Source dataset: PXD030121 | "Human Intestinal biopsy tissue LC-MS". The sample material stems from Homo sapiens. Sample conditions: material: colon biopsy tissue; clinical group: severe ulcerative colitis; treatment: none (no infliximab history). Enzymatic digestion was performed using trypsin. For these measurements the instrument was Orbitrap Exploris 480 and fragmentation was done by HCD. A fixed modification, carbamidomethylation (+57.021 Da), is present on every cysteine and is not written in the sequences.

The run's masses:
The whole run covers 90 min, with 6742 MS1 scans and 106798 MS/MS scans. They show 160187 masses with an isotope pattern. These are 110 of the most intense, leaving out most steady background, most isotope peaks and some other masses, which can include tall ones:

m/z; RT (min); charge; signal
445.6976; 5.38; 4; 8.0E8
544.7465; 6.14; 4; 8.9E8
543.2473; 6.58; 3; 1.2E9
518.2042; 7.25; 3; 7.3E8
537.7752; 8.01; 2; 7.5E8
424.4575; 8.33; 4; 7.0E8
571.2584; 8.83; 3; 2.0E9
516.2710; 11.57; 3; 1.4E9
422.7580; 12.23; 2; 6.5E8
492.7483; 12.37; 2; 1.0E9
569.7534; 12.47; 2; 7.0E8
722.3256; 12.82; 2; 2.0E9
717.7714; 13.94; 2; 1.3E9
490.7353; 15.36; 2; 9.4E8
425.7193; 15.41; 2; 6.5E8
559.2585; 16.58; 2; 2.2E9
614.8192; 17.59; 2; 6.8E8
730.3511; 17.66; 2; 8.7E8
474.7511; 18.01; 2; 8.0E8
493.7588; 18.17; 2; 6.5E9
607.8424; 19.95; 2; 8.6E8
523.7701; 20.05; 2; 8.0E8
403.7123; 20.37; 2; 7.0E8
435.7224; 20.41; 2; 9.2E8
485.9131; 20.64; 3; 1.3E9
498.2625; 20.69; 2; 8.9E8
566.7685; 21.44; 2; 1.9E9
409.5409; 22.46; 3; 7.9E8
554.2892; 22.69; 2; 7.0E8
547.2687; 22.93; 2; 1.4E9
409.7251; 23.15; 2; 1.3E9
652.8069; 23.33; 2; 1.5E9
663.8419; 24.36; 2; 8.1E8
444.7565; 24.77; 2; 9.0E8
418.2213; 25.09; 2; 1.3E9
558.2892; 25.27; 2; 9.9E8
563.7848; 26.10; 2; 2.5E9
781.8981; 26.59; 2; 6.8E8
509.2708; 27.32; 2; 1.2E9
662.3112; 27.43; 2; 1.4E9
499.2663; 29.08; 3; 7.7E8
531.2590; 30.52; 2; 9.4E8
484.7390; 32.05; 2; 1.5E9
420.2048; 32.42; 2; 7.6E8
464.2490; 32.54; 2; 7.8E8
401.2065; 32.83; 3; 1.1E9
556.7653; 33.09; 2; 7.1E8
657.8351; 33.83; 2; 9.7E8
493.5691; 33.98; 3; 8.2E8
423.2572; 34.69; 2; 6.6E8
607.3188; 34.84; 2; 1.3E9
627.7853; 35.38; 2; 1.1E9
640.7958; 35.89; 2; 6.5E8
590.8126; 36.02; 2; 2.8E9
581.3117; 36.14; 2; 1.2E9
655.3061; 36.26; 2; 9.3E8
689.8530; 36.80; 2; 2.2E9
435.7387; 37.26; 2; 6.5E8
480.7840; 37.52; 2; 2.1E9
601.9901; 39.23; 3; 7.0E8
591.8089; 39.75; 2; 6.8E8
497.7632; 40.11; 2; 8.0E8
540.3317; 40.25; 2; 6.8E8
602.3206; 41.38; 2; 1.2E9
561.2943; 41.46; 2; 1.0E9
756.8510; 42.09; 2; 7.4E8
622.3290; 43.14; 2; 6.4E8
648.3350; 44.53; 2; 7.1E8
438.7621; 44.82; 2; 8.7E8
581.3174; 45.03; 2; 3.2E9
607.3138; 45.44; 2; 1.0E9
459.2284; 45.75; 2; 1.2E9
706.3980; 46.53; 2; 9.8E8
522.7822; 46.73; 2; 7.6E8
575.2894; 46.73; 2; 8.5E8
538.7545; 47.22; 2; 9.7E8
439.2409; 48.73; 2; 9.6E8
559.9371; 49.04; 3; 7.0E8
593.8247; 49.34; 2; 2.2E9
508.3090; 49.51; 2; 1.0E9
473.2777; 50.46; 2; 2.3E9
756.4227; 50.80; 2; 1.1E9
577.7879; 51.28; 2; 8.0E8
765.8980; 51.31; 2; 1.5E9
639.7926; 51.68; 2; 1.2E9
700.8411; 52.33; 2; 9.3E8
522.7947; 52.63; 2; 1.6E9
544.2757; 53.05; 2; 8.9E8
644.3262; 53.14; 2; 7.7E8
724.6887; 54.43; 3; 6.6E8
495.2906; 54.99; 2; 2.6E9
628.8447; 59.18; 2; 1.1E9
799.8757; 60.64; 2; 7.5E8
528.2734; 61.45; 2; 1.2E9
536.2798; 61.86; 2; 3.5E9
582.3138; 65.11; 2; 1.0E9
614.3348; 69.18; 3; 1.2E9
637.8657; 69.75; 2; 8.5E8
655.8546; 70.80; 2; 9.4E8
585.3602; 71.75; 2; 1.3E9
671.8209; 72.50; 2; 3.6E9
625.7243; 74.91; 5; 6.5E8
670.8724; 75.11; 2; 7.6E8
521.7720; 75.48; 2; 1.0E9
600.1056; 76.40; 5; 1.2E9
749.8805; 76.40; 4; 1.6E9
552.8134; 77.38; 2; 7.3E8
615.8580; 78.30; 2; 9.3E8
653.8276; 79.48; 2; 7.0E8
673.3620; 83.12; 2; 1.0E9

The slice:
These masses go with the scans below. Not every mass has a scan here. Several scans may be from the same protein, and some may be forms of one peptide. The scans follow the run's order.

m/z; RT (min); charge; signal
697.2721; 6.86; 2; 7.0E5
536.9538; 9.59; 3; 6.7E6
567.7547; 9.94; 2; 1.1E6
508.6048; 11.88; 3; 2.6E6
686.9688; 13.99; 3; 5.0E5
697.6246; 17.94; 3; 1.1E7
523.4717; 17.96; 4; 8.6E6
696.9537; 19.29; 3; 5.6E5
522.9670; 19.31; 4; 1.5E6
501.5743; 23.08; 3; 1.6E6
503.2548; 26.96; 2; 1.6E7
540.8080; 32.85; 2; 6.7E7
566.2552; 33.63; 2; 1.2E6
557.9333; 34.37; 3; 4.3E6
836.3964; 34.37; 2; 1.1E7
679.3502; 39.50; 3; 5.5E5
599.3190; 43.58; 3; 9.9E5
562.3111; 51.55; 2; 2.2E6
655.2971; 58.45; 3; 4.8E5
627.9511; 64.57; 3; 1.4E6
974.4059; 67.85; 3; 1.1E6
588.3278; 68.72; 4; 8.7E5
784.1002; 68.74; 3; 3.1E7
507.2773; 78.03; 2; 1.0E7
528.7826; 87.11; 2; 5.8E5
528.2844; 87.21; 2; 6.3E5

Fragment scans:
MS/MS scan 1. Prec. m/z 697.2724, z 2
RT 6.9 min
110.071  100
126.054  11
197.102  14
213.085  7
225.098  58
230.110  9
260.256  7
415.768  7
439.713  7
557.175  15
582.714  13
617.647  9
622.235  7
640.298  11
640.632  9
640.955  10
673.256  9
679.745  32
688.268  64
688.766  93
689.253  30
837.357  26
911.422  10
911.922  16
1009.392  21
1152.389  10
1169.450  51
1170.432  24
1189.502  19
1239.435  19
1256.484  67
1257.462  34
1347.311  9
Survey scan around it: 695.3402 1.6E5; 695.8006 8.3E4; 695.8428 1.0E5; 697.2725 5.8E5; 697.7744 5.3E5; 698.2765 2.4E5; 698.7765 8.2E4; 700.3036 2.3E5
Fragment ions:
  230.110 y2
  837.357 y7
  1169.450 y10
  1256.484 y11
  225.098 b2
  557.175 b5
  582.714 b10++
  213.085 y2-NH3
  1239.435 y11-NH3
  622.235 b11-H2O++
  197.102 a2
  688.268 prec-H2O++
  688.766 prec-NH3++
  110.071 imm. H
Best match: HSCGDGFCSRPN
Confidence: 75%

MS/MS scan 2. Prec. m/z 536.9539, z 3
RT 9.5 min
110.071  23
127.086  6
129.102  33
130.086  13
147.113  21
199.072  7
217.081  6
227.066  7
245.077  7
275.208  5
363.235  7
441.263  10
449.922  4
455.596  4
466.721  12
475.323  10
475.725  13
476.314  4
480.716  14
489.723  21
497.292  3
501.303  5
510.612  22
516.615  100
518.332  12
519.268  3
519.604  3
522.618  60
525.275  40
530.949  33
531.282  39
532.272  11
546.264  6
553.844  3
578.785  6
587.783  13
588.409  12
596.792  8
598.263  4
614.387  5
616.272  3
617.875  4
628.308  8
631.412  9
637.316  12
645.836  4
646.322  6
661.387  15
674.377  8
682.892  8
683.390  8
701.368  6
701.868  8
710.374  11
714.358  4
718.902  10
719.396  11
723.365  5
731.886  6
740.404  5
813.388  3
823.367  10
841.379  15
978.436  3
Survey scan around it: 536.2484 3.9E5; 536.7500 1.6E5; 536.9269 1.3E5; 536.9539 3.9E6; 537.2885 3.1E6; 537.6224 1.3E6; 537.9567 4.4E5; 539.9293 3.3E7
Fragment ions:
  147.113 y1
  518.332 y4
  631.412 y5
  497.292 y9++
  682.892 y12++
  455.596 y12+++
  740.404 y13++
  245.077 b2
  616.272 b5
  841.379 b8
  978.436 b9
  489.723 b9++
  546.264 b10++
  596.792 b11++
  646.322 b12++
  129.102 y1-H2O
  130.086 y1-NH3
  501.303 y4-NH3
  614.387 y5-NH3
  674.377 y12-NH3++
  227.066 b2-H2O
  598.263 b5-H2O
  823.367 b8-H2O
  480.716 b9-H2O++
  587.783 b11-H2O++
  637.316 b12-H2O++
  723.365 b13-NH3++
  217.081 a2
  813.388 a8
  530.949 prec-H2O+++
  531.282 prec-NH3+++
  110.071 imm. H
  683.390 y12++ isotope
Best match: EDSQRPGAHLTVK[+43.0058]K
Confidence: 85%

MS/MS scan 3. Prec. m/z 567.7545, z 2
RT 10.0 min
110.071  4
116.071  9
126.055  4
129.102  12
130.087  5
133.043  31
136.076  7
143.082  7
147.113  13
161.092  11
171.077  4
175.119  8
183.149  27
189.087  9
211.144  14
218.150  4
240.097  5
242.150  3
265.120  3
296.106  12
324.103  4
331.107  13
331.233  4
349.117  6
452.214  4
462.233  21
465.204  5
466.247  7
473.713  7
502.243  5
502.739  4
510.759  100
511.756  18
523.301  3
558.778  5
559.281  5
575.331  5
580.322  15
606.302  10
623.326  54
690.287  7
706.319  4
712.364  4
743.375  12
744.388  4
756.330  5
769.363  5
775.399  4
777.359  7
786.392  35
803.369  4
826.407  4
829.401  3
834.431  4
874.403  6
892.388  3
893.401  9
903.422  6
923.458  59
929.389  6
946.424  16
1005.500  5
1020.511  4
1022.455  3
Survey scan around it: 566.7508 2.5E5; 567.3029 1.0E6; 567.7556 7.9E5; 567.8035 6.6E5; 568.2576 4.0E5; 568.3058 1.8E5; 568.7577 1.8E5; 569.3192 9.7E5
Fragment ions:
  175.119 y1
  623.326 y5
  786.392 y6
  946.424 y7
  473.713 y7++
  189.087 b2
  349.117 b3
  606.302 y5-NH3
  769.363 y6-NH3
  929.389 y7-NH3
  465.204 y7-NH3++
  171.077 b2-H2O
  331.107 b3-H2O
  161.092 a2
  133.043 imm. C(cam)
  136.076 imm. Y
Best match: STCYGGYK[+43.0058]R
Confidence: 75%

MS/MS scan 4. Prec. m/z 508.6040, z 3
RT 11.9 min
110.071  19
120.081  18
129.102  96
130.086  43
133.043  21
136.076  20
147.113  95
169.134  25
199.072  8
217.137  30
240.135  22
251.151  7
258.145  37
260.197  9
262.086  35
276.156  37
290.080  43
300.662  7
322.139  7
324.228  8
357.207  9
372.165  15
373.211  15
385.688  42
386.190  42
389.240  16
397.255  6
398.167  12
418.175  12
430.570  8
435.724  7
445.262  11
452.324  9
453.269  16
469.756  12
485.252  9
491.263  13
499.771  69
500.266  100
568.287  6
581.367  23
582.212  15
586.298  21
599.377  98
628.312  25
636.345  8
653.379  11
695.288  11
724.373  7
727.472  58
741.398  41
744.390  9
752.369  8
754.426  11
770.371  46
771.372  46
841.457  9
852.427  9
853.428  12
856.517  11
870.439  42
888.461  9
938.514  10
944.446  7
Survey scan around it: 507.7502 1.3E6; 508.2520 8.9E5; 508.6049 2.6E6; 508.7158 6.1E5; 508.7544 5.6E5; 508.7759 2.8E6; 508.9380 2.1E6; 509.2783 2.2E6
Fragment ions:
  147.113 y1
  260.197 y2
  397.255 y3
  653.379 y5
  754.426 y6
  841.457 y7
  938.514 y8
  469.756 y8++
  430.570 y11+++
  372.165 b3
  485.252 b4
  586.298 b5
  770.371 b7
  385.688 b7++
  129.102 y1-H2O
  130.086 y1-NH3
  636.345 y5-NH3
  568.287 b5-H2O
  752.369 b7-H2O
  853.428 b8-H2O
  110.071 imm. H
  120.081 imm. F
  771.372 b7 isotope
Best match: FSHITPSTQQHLK
Confidence: 99%

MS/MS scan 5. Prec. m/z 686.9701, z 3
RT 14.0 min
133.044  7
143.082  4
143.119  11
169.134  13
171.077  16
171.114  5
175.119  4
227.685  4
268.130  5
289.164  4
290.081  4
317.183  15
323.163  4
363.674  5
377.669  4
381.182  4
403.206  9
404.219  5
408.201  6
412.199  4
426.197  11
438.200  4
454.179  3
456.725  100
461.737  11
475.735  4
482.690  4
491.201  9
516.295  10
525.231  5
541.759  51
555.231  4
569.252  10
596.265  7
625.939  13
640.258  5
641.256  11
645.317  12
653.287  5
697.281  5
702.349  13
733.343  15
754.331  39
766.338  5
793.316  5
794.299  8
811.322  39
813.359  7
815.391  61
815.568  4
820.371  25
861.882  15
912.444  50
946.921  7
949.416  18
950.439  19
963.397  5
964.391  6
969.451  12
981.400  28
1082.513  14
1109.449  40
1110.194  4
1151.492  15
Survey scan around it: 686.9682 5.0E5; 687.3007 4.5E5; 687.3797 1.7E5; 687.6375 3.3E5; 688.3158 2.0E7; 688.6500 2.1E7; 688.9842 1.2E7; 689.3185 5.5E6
Fragment ions:
  175.119 y1
  289.164 y3
  403.206 y4
  516.295 y5
  733.343 y7
  820.371 y8
  949.416 y9
  1109.449 y10
  555.231 y10++
  653.287 y12++
  171.114 b2
  569.252 b5
  754.331 b7
  377.669 b7++
  426.197 b8++
  950.439 b9
  475.735 b9++
  964.391 y18-H2O++
  143.119 a2
  133.044 imm. C(cam)
Best match: IGTHCGQPVCESGCLNGGR
Confidence: 99%

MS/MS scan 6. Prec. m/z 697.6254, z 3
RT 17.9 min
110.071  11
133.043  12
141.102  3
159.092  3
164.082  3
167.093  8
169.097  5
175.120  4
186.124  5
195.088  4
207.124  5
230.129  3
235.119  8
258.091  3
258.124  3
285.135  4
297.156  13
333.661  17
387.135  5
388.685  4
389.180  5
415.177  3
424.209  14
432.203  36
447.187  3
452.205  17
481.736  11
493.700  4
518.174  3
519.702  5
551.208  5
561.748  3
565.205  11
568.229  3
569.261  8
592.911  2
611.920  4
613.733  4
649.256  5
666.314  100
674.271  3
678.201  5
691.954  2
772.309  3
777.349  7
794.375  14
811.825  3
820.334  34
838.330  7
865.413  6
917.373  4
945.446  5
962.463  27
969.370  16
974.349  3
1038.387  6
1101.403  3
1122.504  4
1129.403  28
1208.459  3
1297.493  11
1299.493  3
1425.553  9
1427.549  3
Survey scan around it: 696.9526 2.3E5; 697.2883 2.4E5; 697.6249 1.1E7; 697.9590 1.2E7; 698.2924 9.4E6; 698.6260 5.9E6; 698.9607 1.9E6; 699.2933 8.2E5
Fragment ions:
  175.120 y1
  432.203 y3
  569.261 y4
  285.135 y4++
  666.314 y5
  333.661 y5++
  794.375 y6
  865.413 y7
  962.463 y8
  481.736 y8++
  1122.504 y9
  561.748 y9++
  820.334 y13++
  592.911 y14+++
  917.373 y15++
  611.920 y15+++
  258.124 b2
  452.205 b4
  838.330 b7
  969.370 b8
  1129.403 b9
  565.205 b9++
  613.733 b10++
  1297.493 b11
  649.256 b11++
  1425.553 b12
  415.177 y3-NH3
  777.349 y6-NH3
  389.180 y6-NH3++
  945.446 y8-NH3
  811.825 y13-NH3++
  230.129 a2
  424.209 a4
  1101.403 a9
  691.954 prec-NH3+++
  141.102 int(PA-CO)
  167.093 int(GH-CO)
  169.097 int(PA)
  195.088 int(GH)
  207.124 int(HP-CO)
  235.119 int(HP)
  258.091 int(PC)
  297.156 int(PAQ)
  387.135 int(PCE)
  518.174 int(PCEM)
  678.201 int(PCEMC)
  110.071 imm. H
  133.043 imm. C(cam)
  159.092 imm. W
Best match: AWGHPCEMCPAQPHPCR
Confidence: 99%

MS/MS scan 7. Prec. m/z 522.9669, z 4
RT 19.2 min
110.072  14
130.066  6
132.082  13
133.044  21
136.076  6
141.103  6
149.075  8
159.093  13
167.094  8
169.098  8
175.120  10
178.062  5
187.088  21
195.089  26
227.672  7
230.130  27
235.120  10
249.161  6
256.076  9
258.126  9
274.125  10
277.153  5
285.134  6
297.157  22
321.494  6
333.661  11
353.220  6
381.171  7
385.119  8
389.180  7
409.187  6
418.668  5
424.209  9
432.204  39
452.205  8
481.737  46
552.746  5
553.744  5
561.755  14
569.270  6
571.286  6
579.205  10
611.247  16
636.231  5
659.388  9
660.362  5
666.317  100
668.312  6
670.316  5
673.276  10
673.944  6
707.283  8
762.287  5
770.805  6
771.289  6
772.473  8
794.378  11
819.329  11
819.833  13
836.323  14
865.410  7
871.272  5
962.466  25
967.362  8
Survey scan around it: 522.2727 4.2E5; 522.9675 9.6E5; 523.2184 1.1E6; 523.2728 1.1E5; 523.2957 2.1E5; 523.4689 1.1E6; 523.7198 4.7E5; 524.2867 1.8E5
Against scan 6, the neutral mass is about 2.02 Da lighter. Recurring here: that scan's y4++, y5, y5++, y6, y7, y8, y8++ and y9++. Moved by the same mass, divided by the ion's charge: scan 6's b7 to 836.323, b8 to 967.362, y13++ to 819.329, y15+++ to 611.247.
Fragment ions:
  175.120 y1
  432.204 y3
  569.270 y4
  285.134 y4++
  666.317 y5
  333.661 y5++
  794.378 y6
  865.410 y7
  962.466 y8
  481.737 y8++
  321.494 y8+++
  561.755 y9++
  819.329 y13++
  611.247 y15+++
  673.276 y16+++
  258.126 b2
  452.205 b4
  836.323 b7
  418.668 b7++
  967.362 b8
  389.180 y6-NH3++
  274.125 b5-H2O++
  707.283 b6-H2O
  230.130 a2
  424.209 a4
  141.103 int(PA-CO)
  167.094 int(GH-CO)
  169.098 int(PA)
  195.089 int(GH)
  235.120 int(PH)
  297.157 int(PAQ)
  381.171 int(WGH)
  385.119 int(P[+15.9949]CE[-18.0106])
  110.072 imm. H
  133.044 imm. C(cam)
  159.093 imm. W
  819.833 y13++ isotope
Best match: AWGHP[+15.9949]CE[-18.0106]MCPAQPHPCR
Confidence: 55%
Other contenders: AWGHPCE[-18.0106]M[+15.9949]CPAQPHPCR - 30%

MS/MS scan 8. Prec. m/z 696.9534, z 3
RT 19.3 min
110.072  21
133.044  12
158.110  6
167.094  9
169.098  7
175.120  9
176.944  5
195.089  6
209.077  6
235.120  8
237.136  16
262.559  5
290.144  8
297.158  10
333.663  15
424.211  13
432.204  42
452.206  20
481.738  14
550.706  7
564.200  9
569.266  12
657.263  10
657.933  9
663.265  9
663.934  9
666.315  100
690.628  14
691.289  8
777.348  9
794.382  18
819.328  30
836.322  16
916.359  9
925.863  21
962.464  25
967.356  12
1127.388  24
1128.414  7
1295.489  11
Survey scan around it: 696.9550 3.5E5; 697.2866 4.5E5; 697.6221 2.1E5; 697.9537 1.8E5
Against scan 6, the neutral mass is about 2.02 Da lighter. The peaks in common include that scan's y1, y3, y4, y5, y5++, y6, y8 and y8++. Shifted by that mass, divided by the ion's charge: scan 6's b7 to 836.322, b8 to 967.356, b9 to 1127.388, b9++ to 564.200, b11 to 1295.489.
Fragment ions:
  175.120 y1
  432.204 y3
  569.266 y4
  666.315 y5
  333.663 y5++
  794.382 y6
  962.464 y8
  481.738 y8++
  819.328 y13++
  916.359 y15++
  452.206 b4
  836.322 b7
  967.356 b8
  1127.388 b9
  564.200 b9++
  1295.489 b11
  777.348 y6-NH3
  424.211 a4
  691.289 prec-NH3+++
  167.094 int(GH-CO)
  169.098 int(PA)
  195.089 int(GH)
  235.120 int(PH)
  297.158 int(PAQ)
  110.072 imm. H
  133.044 imm. C(cam)
Best match: AWGHP[+15.9949]CE[-18.0106]MCPAQPHPCR
Confidence: 80%
Other contenders: AWGHPCE[-18.0106]M[+15.9949]CPAQPHPCR - 10%

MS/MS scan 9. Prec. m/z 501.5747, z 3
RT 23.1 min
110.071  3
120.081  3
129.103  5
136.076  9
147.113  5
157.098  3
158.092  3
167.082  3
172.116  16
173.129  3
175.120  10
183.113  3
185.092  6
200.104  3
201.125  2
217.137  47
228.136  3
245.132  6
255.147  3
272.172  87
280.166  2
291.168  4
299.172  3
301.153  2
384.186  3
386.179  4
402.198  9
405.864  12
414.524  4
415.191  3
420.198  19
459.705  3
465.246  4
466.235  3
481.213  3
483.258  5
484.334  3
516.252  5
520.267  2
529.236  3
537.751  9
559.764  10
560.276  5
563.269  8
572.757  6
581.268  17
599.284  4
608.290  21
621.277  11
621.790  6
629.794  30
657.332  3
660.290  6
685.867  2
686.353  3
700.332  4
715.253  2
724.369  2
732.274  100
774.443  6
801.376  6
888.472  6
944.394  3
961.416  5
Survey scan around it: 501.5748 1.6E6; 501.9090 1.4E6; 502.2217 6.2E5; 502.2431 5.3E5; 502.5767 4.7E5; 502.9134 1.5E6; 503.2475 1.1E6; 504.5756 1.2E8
Fragment ions:
  175.120 y1
  563.269 y4
  700.332 y5
  801.376 y6
  961.416 y7
  481.213 y7++
  537.751 y8++
  581.268 y9++
  629.794 y10++
  420.198 y10+++
  245.132 b2
  158.092 y1-NH3
  944.394 y7-NH3
  529.236 y8-NH3++
  572.757 y9-NH3++
  621.277 y10-NH3++
  217.137 a2
  110.071 imm. H
Best match: MIPSLCTHGK[+43.0058]CR
Confidence: 85%

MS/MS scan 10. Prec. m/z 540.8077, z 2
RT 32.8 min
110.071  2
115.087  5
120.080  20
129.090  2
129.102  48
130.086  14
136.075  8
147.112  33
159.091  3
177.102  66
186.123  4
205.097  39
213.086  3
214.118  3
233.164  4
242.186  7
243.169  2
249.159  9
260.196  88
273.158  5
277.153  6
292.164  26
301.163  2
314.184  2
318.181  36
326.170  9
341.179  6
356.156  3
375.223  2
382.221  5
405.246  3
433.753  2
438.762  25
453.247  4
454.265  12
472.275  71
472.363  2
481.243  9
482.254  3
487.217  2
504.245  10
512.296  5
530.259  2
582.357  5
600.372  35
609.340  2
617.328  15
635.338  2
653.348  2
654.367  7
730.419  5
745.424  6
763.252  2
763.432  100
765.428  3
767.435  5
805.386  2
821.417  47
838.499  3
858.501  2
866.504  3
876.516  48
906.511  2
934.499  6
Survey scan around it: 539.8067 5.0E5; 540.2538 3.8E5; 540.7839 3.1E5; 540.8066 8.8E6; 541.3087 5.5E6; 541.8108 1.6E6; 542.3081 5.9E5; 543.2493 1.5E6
Fragment ions:
  147.112 y1
  260.196 y2
  375.223 y3
  472.275 y4
  600.372 y5
  763.432 y6
  382.221 y6++
  876.516 y7
  438.762 y7++
  512.296 y8++
  205.097 b2
  318.181 b3
  481.243 b4
  609.340 b5
  821.417 b7
  934.499 b8
  129.102 y1-H2O
  130.086 y1-NH3
  242.186 y2-H2O
  243.169 y2-NH3
  454.265 y4-H2O
  582.357 y5-H2O
  745.424 y6-H2O
  858.501 y7-H2O
  177.102 a2
  453.247 a4
  906.511 a8
  213.086 int(PD)
  249.159 int(IY-CO)
  277.153 int(IY)
  292.164 int(YK)
  326.170 int(PDL)
  341.179 int(KPD)
  405.246 int(IYK)
  504.245 int(YKPD)
  120.080 imm. F
  136.075 imm. Y
Best match: GFIYKPDLK
Confidence: 99%

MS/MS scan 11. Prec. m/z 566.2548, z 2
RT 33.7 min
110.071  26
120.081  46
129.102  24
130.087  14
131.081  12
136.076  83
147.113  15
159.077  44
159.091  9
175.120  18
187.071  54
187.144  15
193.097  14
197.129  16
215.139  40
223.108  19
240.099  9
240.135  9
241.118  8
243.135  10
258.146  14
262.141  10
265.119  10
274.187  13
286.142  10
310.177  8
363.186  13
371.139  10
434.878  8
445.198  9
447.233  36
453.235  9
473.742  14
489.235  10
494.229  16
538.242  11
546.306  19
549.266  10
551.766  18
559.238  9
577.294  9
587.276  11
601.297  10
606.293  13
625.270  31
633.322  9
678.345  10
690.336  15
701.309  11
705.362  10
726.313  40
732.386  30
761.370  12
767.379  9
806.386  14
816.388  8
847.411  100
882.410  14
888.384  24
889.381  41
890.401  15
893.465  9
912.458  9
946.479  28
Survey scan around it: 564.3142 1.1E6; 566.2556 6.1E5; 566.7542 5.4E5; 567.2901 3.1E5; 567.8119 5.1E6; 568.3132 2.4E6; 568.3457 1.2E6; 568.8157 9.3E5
Fragment ions:
  147.113 y1
  262.141 y2
  363.186 y3
  494.229 y4
  625.270 y5
  726.313 y6
  889.381 y7
  445.198 y7++
  243.135 b2
  129.102 y1-H2O
  130.087 y1-NH3
  489.235 b4-H2O
  215.139 a2
  136.076 imm. Y
Best match: ELYTMMTDK
Confidence: 99%

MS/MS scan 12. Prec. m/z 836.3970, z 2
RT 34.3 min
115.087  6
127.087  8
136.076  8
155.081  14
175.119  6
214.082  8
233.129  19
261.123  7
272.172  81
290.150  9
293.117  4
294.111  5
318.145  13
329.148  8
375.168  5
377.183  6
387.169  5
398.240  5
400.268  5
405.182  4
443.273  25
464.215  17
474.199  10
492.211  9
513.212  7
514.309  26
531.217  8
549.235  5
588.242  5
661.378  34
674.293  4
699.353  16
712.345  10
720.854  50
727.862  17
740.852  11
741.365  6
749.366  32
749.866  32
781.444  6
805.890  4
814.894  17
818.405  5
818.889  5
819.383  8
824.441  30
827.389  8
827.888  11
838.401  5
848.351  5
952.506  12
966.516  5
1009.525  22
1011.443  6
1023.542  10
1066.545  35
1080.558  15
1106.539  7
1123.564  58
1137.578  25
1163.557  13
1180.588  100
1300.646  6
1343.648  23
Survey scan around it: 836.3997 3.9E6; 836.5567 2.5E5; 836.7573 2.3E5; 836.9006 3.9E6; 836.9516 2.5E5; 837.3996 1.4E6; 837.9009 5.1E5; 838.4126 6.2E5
Fragment ions:
  175.119 y1
  272.172 y2
  443.273 y3
  514.309 y4
  661.378 y5
  824.441 y6
  952.506 y7
  1009.525 y8
  1066.545 y9
  1123.564 y10
  1180.588 y11
  1343.648 y12
  720.854 y13++
  749.366 y14++
  329.148 b4
  492.211 b5
  549.235 b6
  848.351 b10
  1106.539 y10-NH3
  1163.557 y11-NH3
  712.345 y13-NH3++
  740.852 y14-NH3++
  214.082 b3-H2O
  474.199 b5-H2O
  531.217 b6-H2O
  588.242 b7-H2O
  464.215 a5
  827.389 prec-H2O++
  827.888 prec-NH3++
  127.087 int(GP-CO)
  155.081 int(GP)
  233.129 int(PY-CO)
  261.123 int(PY)
  318.145 int(GPY)
  375.168 int(GPYG)
  136.076 imm. Y
  749.866 y14++ isotope
Best match: SSGPYGGGGQYFAK[+43.0058]PR
Confidence: 90%

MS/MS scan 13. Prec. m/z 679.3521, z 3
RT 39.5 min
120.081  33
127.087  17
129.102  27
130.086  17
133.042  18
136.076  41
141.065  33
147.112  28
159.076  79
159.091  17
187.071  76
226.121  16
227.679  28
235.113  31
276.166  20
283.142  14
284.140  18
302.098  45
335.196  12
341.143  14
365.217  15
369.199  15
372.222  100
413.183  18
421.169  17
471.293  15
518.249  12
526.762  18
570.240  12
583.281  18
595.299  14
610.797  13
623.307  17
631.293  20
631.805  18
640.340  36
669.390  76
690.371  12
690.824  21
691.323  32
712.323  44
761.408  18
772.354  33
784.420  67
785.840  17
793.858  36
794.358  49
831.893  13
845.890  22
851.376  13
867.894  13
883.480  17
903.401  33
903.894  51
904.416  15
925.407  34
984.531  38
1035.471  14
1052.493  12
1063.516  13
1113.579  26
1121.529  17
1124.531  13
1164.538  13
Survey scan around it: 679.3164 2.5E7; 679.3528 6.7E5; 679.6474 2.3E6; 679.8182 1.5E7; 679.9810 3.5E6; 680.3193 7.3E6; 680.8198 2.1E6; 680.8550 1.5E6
Fragment ions:
  147.112 y1
  372.222 y3
  471.293 y4
  669.390 y6
  335.196 y6++
  784.420 y7
  883.480 y8
  984.531 y9
  1113.579 y10
  640.340 b5
  369.199 b6++
  526.762 b8++
  129.102 y1-H2O
  130.086 y1-NH3
  623.307 b5-NH3
  1035.471 b8-NH3
  518.249 b8-NH3++
  341.143 int(NPE)
  413.183 int(EPW)
  159.091 imm. W
Best match: K[+43.0058]KNPEPWETVDPTVPQK
Confidence: 75%
Other contenders: KK[+43.0058]NPEPWETVDPTVPQK - 10%

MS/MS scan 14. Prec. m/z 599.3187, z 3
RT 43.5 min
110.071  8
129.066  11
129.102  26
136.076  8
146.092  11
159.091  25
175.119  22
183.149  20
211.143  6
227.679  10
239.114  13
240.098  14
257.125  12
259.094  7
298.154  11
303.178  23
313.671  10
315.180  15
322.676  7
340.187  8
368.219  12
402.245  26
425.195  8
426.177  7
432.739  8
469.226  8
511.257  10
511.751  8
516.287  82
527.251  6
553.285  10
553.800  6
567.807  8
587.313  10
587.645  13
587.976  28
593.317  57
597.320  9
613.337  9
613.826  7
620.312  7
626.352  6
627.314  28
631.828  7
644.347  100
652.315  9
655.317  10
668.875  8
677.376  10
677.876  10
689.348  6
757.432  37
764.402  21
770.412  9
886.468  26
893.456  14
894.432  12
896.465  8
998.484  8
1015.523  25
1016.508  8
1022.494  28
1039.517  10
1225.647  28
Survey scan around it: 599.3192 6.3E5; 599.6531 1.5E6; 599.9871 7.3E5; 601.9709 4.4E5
Fragment ions:
  175.119 y1
  303.178 y2
  402.245 y3
  516.287 y4
  644.347 y5
  322.676 y5++
  757.432 y6
  886.468 y7
  1015.523 y8
  1225.647 y10
  613.337 y10++
  677.376 y11++
  770.412 y12++
  257.125 b2
  1039.517 b8
  627.314 y5-NH3
  998.484 y8-NH3
  668.875 y11-NH3++
  239.114 b2-H2O
  240.098 b2-NH3
  425.195 b3-H2O
  426.177 b3-NH3
  553.285 b4-H2O
  764.402 b6-NH3
  893.456 b7-NH3
  1022.494 b8-NH3
  511.257 b8-H2O++
  511.751 b8-NH3++
  567.807 b9-H2O++
  631.828 b10-H2O++
  689.348 b11-NH3++
  593.317 prec-H2O+++
  183.149 int(PI-CO)
  211.143 int(PI)
  259.094 int(EE)
  315.180 int(WK)
  340.187 int(PIE)
  469.226 int(PIEE)
  159.091 imm. W
  677.876 y11++ isotope
Best match: QQWKPIEELQNVQR
Confidence: 99%

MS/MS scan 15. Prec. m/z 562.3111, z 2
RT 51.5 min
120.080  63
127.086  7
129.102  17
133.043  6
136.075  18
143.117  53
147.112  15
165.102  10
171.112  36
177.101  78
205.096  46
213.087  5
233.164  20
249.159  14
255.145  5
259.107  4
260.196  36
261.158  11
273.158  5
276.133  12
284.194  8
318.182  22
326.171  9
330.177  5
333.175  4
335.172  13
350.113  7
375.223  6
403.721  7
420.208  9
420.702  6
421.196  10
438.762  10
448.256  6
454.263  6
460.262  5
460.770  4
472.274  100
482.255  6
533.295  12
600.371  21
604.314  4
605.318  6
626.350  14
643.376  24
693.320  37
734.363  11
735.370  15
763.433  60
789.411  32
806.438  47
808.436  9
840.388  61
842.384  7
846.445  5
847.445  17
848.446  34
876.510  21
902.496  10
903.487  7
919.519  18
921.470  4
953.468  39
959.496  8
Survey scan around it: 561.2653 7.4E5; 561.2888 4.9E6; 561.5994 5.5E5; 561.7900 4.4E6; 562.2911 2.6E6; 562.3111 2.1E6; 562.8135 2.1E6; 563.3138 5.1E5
Compared with scan 10, this peptide measures about 43.01 Da heavier. Recurring here: scan 10's b2, b3, y1, y2, y3 and y4. Shifted by that mass, divided by the ion's charge: that scan's y5 to 643.376, y6 to 806.438, y6++ to 403.721, y7 to 919.519, y7++ to 460.262.
Fragment ions:
  147.112 y1
  260.196 y2
  375.223 y3
  472.274 y4
  643.376 y5
  806.438 y6
  403.721 y6++
  919.519 y7
  460.262 y7++
  205.096 b2
  318.182 b3
  129.102 y1-H2O
  454.263 y4-H2O
  626.350 y5-NH3
  789.411 y6-NH3
  902.496 y7-NH3
  959.496 b8-H2O
  177.101 a2
  213.087 int(PD)
  233.164 int(FI-CO)
  261.158 int(FI)
  326.171 int(PDL)
  335.172 int(YK[+43.0058])
  448.256 int(IYK[+43.0058])
  120.080 imm. F
  136.075 imm. Y
Best match: GFIYK[+43.0058]PDLK
Confidence: 90%

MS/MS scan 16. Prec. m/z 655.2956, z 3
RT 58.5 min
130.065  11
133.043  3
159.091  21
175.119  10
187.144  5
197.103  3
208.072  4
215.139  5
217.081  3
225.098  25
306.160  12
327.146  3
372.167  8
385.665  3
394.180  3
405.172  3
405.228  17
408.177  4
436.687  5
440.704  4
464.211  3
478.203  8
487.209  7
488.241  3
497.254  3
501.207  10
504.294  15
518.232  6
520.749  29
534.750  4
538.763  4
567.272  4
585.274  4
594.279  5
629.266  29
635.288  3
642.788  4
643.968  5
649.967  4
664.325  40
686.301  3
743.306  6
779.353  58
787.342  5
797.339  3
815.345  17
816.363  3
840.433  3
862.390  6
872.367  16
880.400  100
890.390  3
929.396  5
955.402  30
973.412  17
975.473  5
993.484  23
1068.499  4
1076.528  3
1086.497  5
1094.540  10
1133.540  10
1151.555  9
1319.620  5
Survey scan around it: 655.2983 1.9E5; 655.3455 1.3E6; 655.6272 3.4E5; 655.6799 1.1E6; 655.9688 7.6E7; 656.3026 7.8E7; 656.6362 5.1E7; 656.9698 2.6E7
Fragment ions: -
Best match: not identified

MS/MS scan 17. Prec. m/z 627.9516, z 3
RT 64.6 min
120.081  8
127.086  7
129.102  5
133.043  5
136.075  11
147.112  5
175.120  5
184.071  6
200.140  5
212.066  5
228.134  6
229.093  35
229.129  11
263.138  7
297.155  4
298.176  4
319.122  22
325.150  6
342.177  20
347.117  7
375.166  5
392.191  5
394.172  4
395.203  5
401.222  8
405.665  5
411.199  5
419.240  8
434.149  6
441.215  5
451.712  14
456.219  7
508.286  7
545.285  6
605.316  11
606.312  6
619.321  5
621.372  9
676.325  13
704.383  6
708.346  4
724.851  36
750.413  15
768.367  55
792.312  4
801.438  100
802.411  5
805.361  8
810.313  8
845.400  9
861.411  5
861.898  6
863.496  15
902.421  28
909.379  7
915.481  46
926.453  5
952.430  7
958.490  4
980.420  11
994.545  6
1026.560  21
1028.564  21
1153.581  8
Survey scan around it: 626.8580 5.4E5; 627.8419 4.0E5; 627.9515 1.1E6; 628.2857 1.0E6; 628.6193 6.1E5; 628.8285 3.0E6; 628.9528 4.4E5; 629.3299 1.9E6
Fragment ions: -
Best match: no confident match

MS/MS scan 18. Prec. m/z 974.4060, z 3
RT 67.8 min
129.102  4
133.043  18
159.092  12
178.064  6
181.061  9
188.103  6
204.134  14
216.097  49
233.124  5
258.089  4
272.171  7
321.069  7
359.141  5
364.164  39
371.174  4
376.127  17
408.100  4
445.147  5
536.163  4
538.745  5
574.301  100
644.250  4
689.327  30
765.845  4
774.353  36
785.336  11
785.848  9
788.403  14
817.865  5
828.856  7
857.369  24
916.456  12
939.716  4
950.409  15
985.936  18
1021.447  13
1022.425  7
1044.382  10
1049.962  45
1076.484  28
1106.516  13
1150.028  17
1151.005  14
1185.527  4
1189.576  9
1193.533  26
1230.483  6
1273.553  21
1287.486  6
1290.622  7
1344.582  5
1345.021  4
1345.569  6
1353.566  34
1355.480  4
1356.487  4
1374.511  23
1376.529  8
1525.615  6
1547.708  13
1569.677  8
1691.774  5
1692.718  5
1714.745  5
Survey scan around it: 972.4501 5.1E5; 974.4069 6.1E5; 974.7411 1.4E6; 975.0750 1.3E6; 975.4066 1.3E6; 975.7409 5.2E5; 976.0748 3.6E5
Fragment ions: -
Best match: unidentified

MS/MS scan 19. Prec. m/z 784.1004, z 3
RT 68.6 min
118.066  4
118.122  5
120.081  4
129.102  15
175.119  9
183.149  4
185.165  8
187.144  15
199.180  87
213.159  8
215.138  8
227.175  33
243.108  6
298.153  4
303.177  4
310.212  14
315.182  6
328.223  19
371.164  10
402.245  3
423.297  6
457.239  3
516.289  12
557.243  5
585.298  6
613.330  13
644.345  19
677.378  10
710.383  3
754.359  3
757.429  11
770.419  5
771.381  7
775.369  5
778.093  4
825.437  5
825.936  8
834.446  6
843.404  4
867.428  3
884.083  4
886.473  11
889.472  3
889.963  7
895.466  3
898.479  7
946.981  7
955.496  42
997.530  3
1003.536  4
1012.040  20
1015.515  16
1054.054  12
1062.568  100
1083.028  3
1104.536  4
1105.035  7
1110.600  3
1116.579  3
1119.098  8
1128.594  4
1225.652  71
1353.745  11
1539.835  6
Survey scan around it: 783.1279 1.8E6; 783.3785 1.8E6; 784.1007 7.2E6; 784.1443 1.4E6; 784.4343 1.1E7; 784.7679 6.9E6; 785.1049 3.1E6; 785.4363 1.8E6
Relative to scan 14, the neutral mass is about 554.35 Da heavier. Shared peaks include that scan's y5, y6, y7, y8, y10, y10++, y11++ and y12++.
Fragment ions:
  175.119 y1
  303.177 y2
  402.245 y3
  516.289 y4
  644.345 y5
  757.429 y6
  886.473 y7
  1015.515 y8
  1128.594 y9
  1225.652 y10
  613.330 y10++
  1353.745 y11
  677.378 y11++
  1539.835 y12
  770.419 y12++
  834.446 y13++
  898.479 y14++
  955.496 y15++
  1012.040 y16++
  1062.568 y17++
  1119.098 y18++
  227.175 b2
  328.223 b3
  825.437 y13-H2O++
  825.936 y13-NH3++
  889.472 y14-H2O++
  889.963 y14-NH3++
  946.981 y15-NH3++
  1054.054 y17-NH3++
  310.212 b3-H2O
  423.297 b4-H2O
  199.180 a2
  778.093 prec-H2O+++
  187.144 int(IT-CO)
  215.138 int(IT)
  243.108 int(NQ)
  315.182 int(WK)
  371.164 int(NQQ)
  457.239 int(TINQ)
  557.243 int(NQQW)
Best match: LITINQQWKPIEELQNVQR
Confidence: 99%

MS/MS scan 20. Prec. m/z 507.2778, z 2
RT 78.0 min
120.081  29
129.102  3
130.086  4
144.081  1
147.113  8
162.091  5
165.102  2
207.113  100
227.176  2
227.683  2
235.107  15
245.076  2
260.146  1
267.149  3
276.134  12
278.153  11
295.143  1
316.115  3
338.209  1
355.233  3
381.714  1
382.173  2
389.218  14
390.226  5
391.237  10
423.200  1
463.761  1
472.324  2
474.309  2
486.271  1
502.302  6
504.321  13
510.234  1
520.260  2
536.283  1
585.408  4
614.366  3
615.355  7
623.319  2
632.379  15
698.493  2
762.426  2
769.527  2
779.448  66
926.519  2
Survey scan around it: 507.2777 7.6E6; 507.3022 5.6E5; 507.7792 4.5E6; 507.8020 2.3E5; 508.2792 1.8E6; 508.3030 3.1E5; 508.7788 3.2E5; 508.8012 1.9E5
Fragment ions:
  147.113 y1
  278.153 y2
  391.237 y3
  504.321 y4
  632.379 y5
  779.448 y6
  390.226 y6++
  926.519 y7
  463.761 y7++
  235.107 b2
  382.173 b3
  510.234 b4
  623.319 b5
  129.102 y1-H2O
  130.086 y1-NH3
  615.355 y5-NH3
  762.426 y6-NH3
  381.714 y6-NH3++
  207.113 a2
  227.176 int(LL)
  267.149 int(FF-CO)
  276.134 int(FQ)
  295.143 int(FF)
  355.233 int(QLL)
  389.218 int(FQL)
  423.200 int(FFQ)
  486.271 int(QLLM)
  502.302 int(FQLL)
  536.283 int(FFQL)
  120.081 imm. F
Best match: SFFQLLMK
Confidence: 99%

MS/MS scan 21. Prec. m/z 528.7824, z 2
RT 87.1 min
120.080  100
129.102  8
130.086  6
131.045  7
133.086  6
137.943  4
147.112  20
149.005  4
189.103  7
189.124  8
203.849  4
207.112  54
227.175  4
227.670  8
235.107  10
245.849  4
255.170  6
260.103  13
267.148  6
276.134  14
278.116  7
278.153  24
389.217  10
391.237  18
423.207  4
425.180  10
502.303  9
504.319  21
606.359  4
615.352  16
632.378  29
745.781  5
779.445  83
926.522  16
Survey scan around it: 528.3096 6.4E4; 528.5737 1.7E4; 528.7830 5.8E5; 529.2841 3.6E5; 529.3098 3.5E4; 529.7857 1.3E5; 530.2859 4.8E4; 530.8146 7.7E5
Compared with scan 20, the neutral mass is about 43.01 Da heavier. Recurring here: scan 20's y1, y2, y3, y4, y5, y6 and y7. Moved by the same mass: scan 20's b2 to 278.116, b3 to 425.180.
Fragment ions:
  147.112 y1
  278.153 y2
  391.237 y3
  504.319 y4
  632.378 y5
  779.445 y6
  926.522 y7
  131.045 b1
  278.116 b2
  425.180 b3
  129.102 y1-H2O
  130.086 y1-NH3
  615.352 y5-NH3
  260.103 b2-H2O
  227.175 int(LL)
  276.134 int(FQ)
  389.217 int(FQL)
  502.303 int(FQLL)
  120.080 imm. F
Best match: [+43.0058]-SFFQLLMK
Confidence: 90%

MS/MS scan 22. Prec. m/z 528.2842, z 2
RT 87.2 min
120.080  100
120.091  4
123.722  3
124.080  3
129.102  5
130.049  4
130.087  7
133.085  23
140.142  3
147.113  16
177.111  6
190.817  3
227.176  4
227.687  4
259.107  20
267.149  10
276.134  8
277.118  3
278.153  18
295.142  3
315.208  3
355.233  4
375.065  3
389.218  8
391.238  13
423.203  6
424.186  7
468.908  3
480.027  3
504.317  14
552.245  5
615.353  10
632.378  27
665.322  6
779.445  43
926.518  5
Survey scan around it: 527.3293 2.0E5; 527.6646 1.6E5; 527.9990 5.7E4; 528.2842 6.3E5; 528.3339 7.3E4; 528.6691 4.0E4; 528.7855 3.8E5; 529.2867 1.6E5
Relative to scan 20, the neutral mass is about 42.01 Da heavier. The peaks in common include that scan's y1, y2, y3, y4, y5, y6 and y7. Moved by the same mass: scan 20's b2 to 277.118, b3 to 424.186, b4 to 552.245, b5 to 665.322.
Fragment ions:
  147.113 y1
  278.153 y2
  391.238 y3
  504.317 y4
  632.378 y5
  779.445 y6
  926.518 y7
  130.049 b1
  277.118 b2
  424.186 b3
  552.245 b4
  665.322 b5
  129.102 y1-H2O
  130.087 y1-NH3
  615.353 y5-NH3
  259.107 b2-H2O
  227.176 int(LL)
  267.149 int(FF-CO)
  276.134 int(FQ)
  295.142 int(FF)
  355.233 int(QLL)
  389.218 int(FQL)
  423.203 int(FFQ)
  120.080 imm. F
Best match: [+42.0106]-SFFQLLMK
Confidence: 99%

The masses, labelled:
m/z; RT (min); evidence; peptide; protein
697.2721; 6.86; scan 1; HSCGDGFCSRPN (uncertain); FBN1, if the peptide is right
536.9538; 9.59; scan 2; EDSQRPGAHLTVK[+43.0058]K; HNRNPA1 (or a close relative)
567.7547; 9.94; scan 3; STCYGGYK[+43.0058]R (uncertain); FBN1, if the peptide is right
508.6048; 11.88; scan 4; FSHITPSTQQHLK; TMBIM6
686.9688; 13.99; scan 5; IGTHCGQPVCESGCLNGGR; FBN1
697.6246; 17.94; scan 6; AWGHPCEMCPAQPHPCR; FBN1
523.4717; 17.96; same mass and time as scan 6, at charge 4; AWGHPCEMCPAQPHPCR; FBN1
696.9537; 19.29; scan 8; AWGHP[+15.9949]CE[-18.0106]MCPAQPHPCR (site uncertain); FBN1
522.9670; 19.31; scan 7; AWGHP[+15.9949]CE[-18.0106]MCPAQPHPCR (site uncertain); FBN1
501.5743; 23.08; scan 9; MIPSLCTHGK[+43.0058]CR; FBN1
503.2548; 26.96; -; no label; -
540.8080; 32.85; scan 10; GFIYKPDLK; FBN1
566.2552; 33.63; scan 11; ELYTMMTDK; USP8
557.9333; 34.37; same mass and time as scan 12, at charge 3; SSGPYGGGGQYFAK[+43.0058]PR; HNRNPA1
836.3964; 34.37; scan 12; SSGPYGGGGQYFAK[+43.0058]PR; HNRNPA1
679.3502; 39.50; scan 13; K[+43.0058]KNPEPWETVDPTVPQK (site uncertain); NMES1
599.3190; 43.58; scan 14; QQWKPIEELQNVQR; NMES1
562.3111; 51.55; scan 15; GFIYK[+43.0058]PDLK; FBN1
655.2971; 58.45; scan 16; no label; -
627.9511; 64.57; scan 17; no label; -
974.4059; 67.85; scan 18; no label; -
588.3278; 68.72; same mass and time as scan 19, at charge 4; LITINQQWKPIEELQNVQR; NMES1
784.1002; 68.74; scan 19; LITINQQWKPIEELQNVQR; NMES1
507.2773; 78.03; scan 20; SFFQLLMK; NMES1
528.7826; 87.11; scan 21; [+43.0058]-SFFQLLMK; NMES1
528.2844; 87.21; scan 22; [+42.0106]-SFFQLLMK; NMES1

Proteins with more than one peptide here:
- Scans 2 and 12: 2 peptides of Heterogeneous nuclear ribonucleoprotein A1 (HNRNPA1, P09651). These scans cover residues 93-106 and 337-352 of its 372 residues. 1 of the peptides could also come from a close relative.
- Scans 5, 6, 7, 8, 9, 10 and 15: 4 peptides of Fibrillin-1 (FBN1, P35555). These scans cover residues 141-159, 216-232, 795-803 and 1034-1045 of its 2871 residues. Scans 1 and 3 may belong here too.
- Scans 13, 14, 19, 20, 21 and 22: 4 peptides of Normal mucosa of esophagus-specific gene 1 protein (NMES1, Q9C002). These scans cover residues 2-9 and 45-80 of its 83 residues.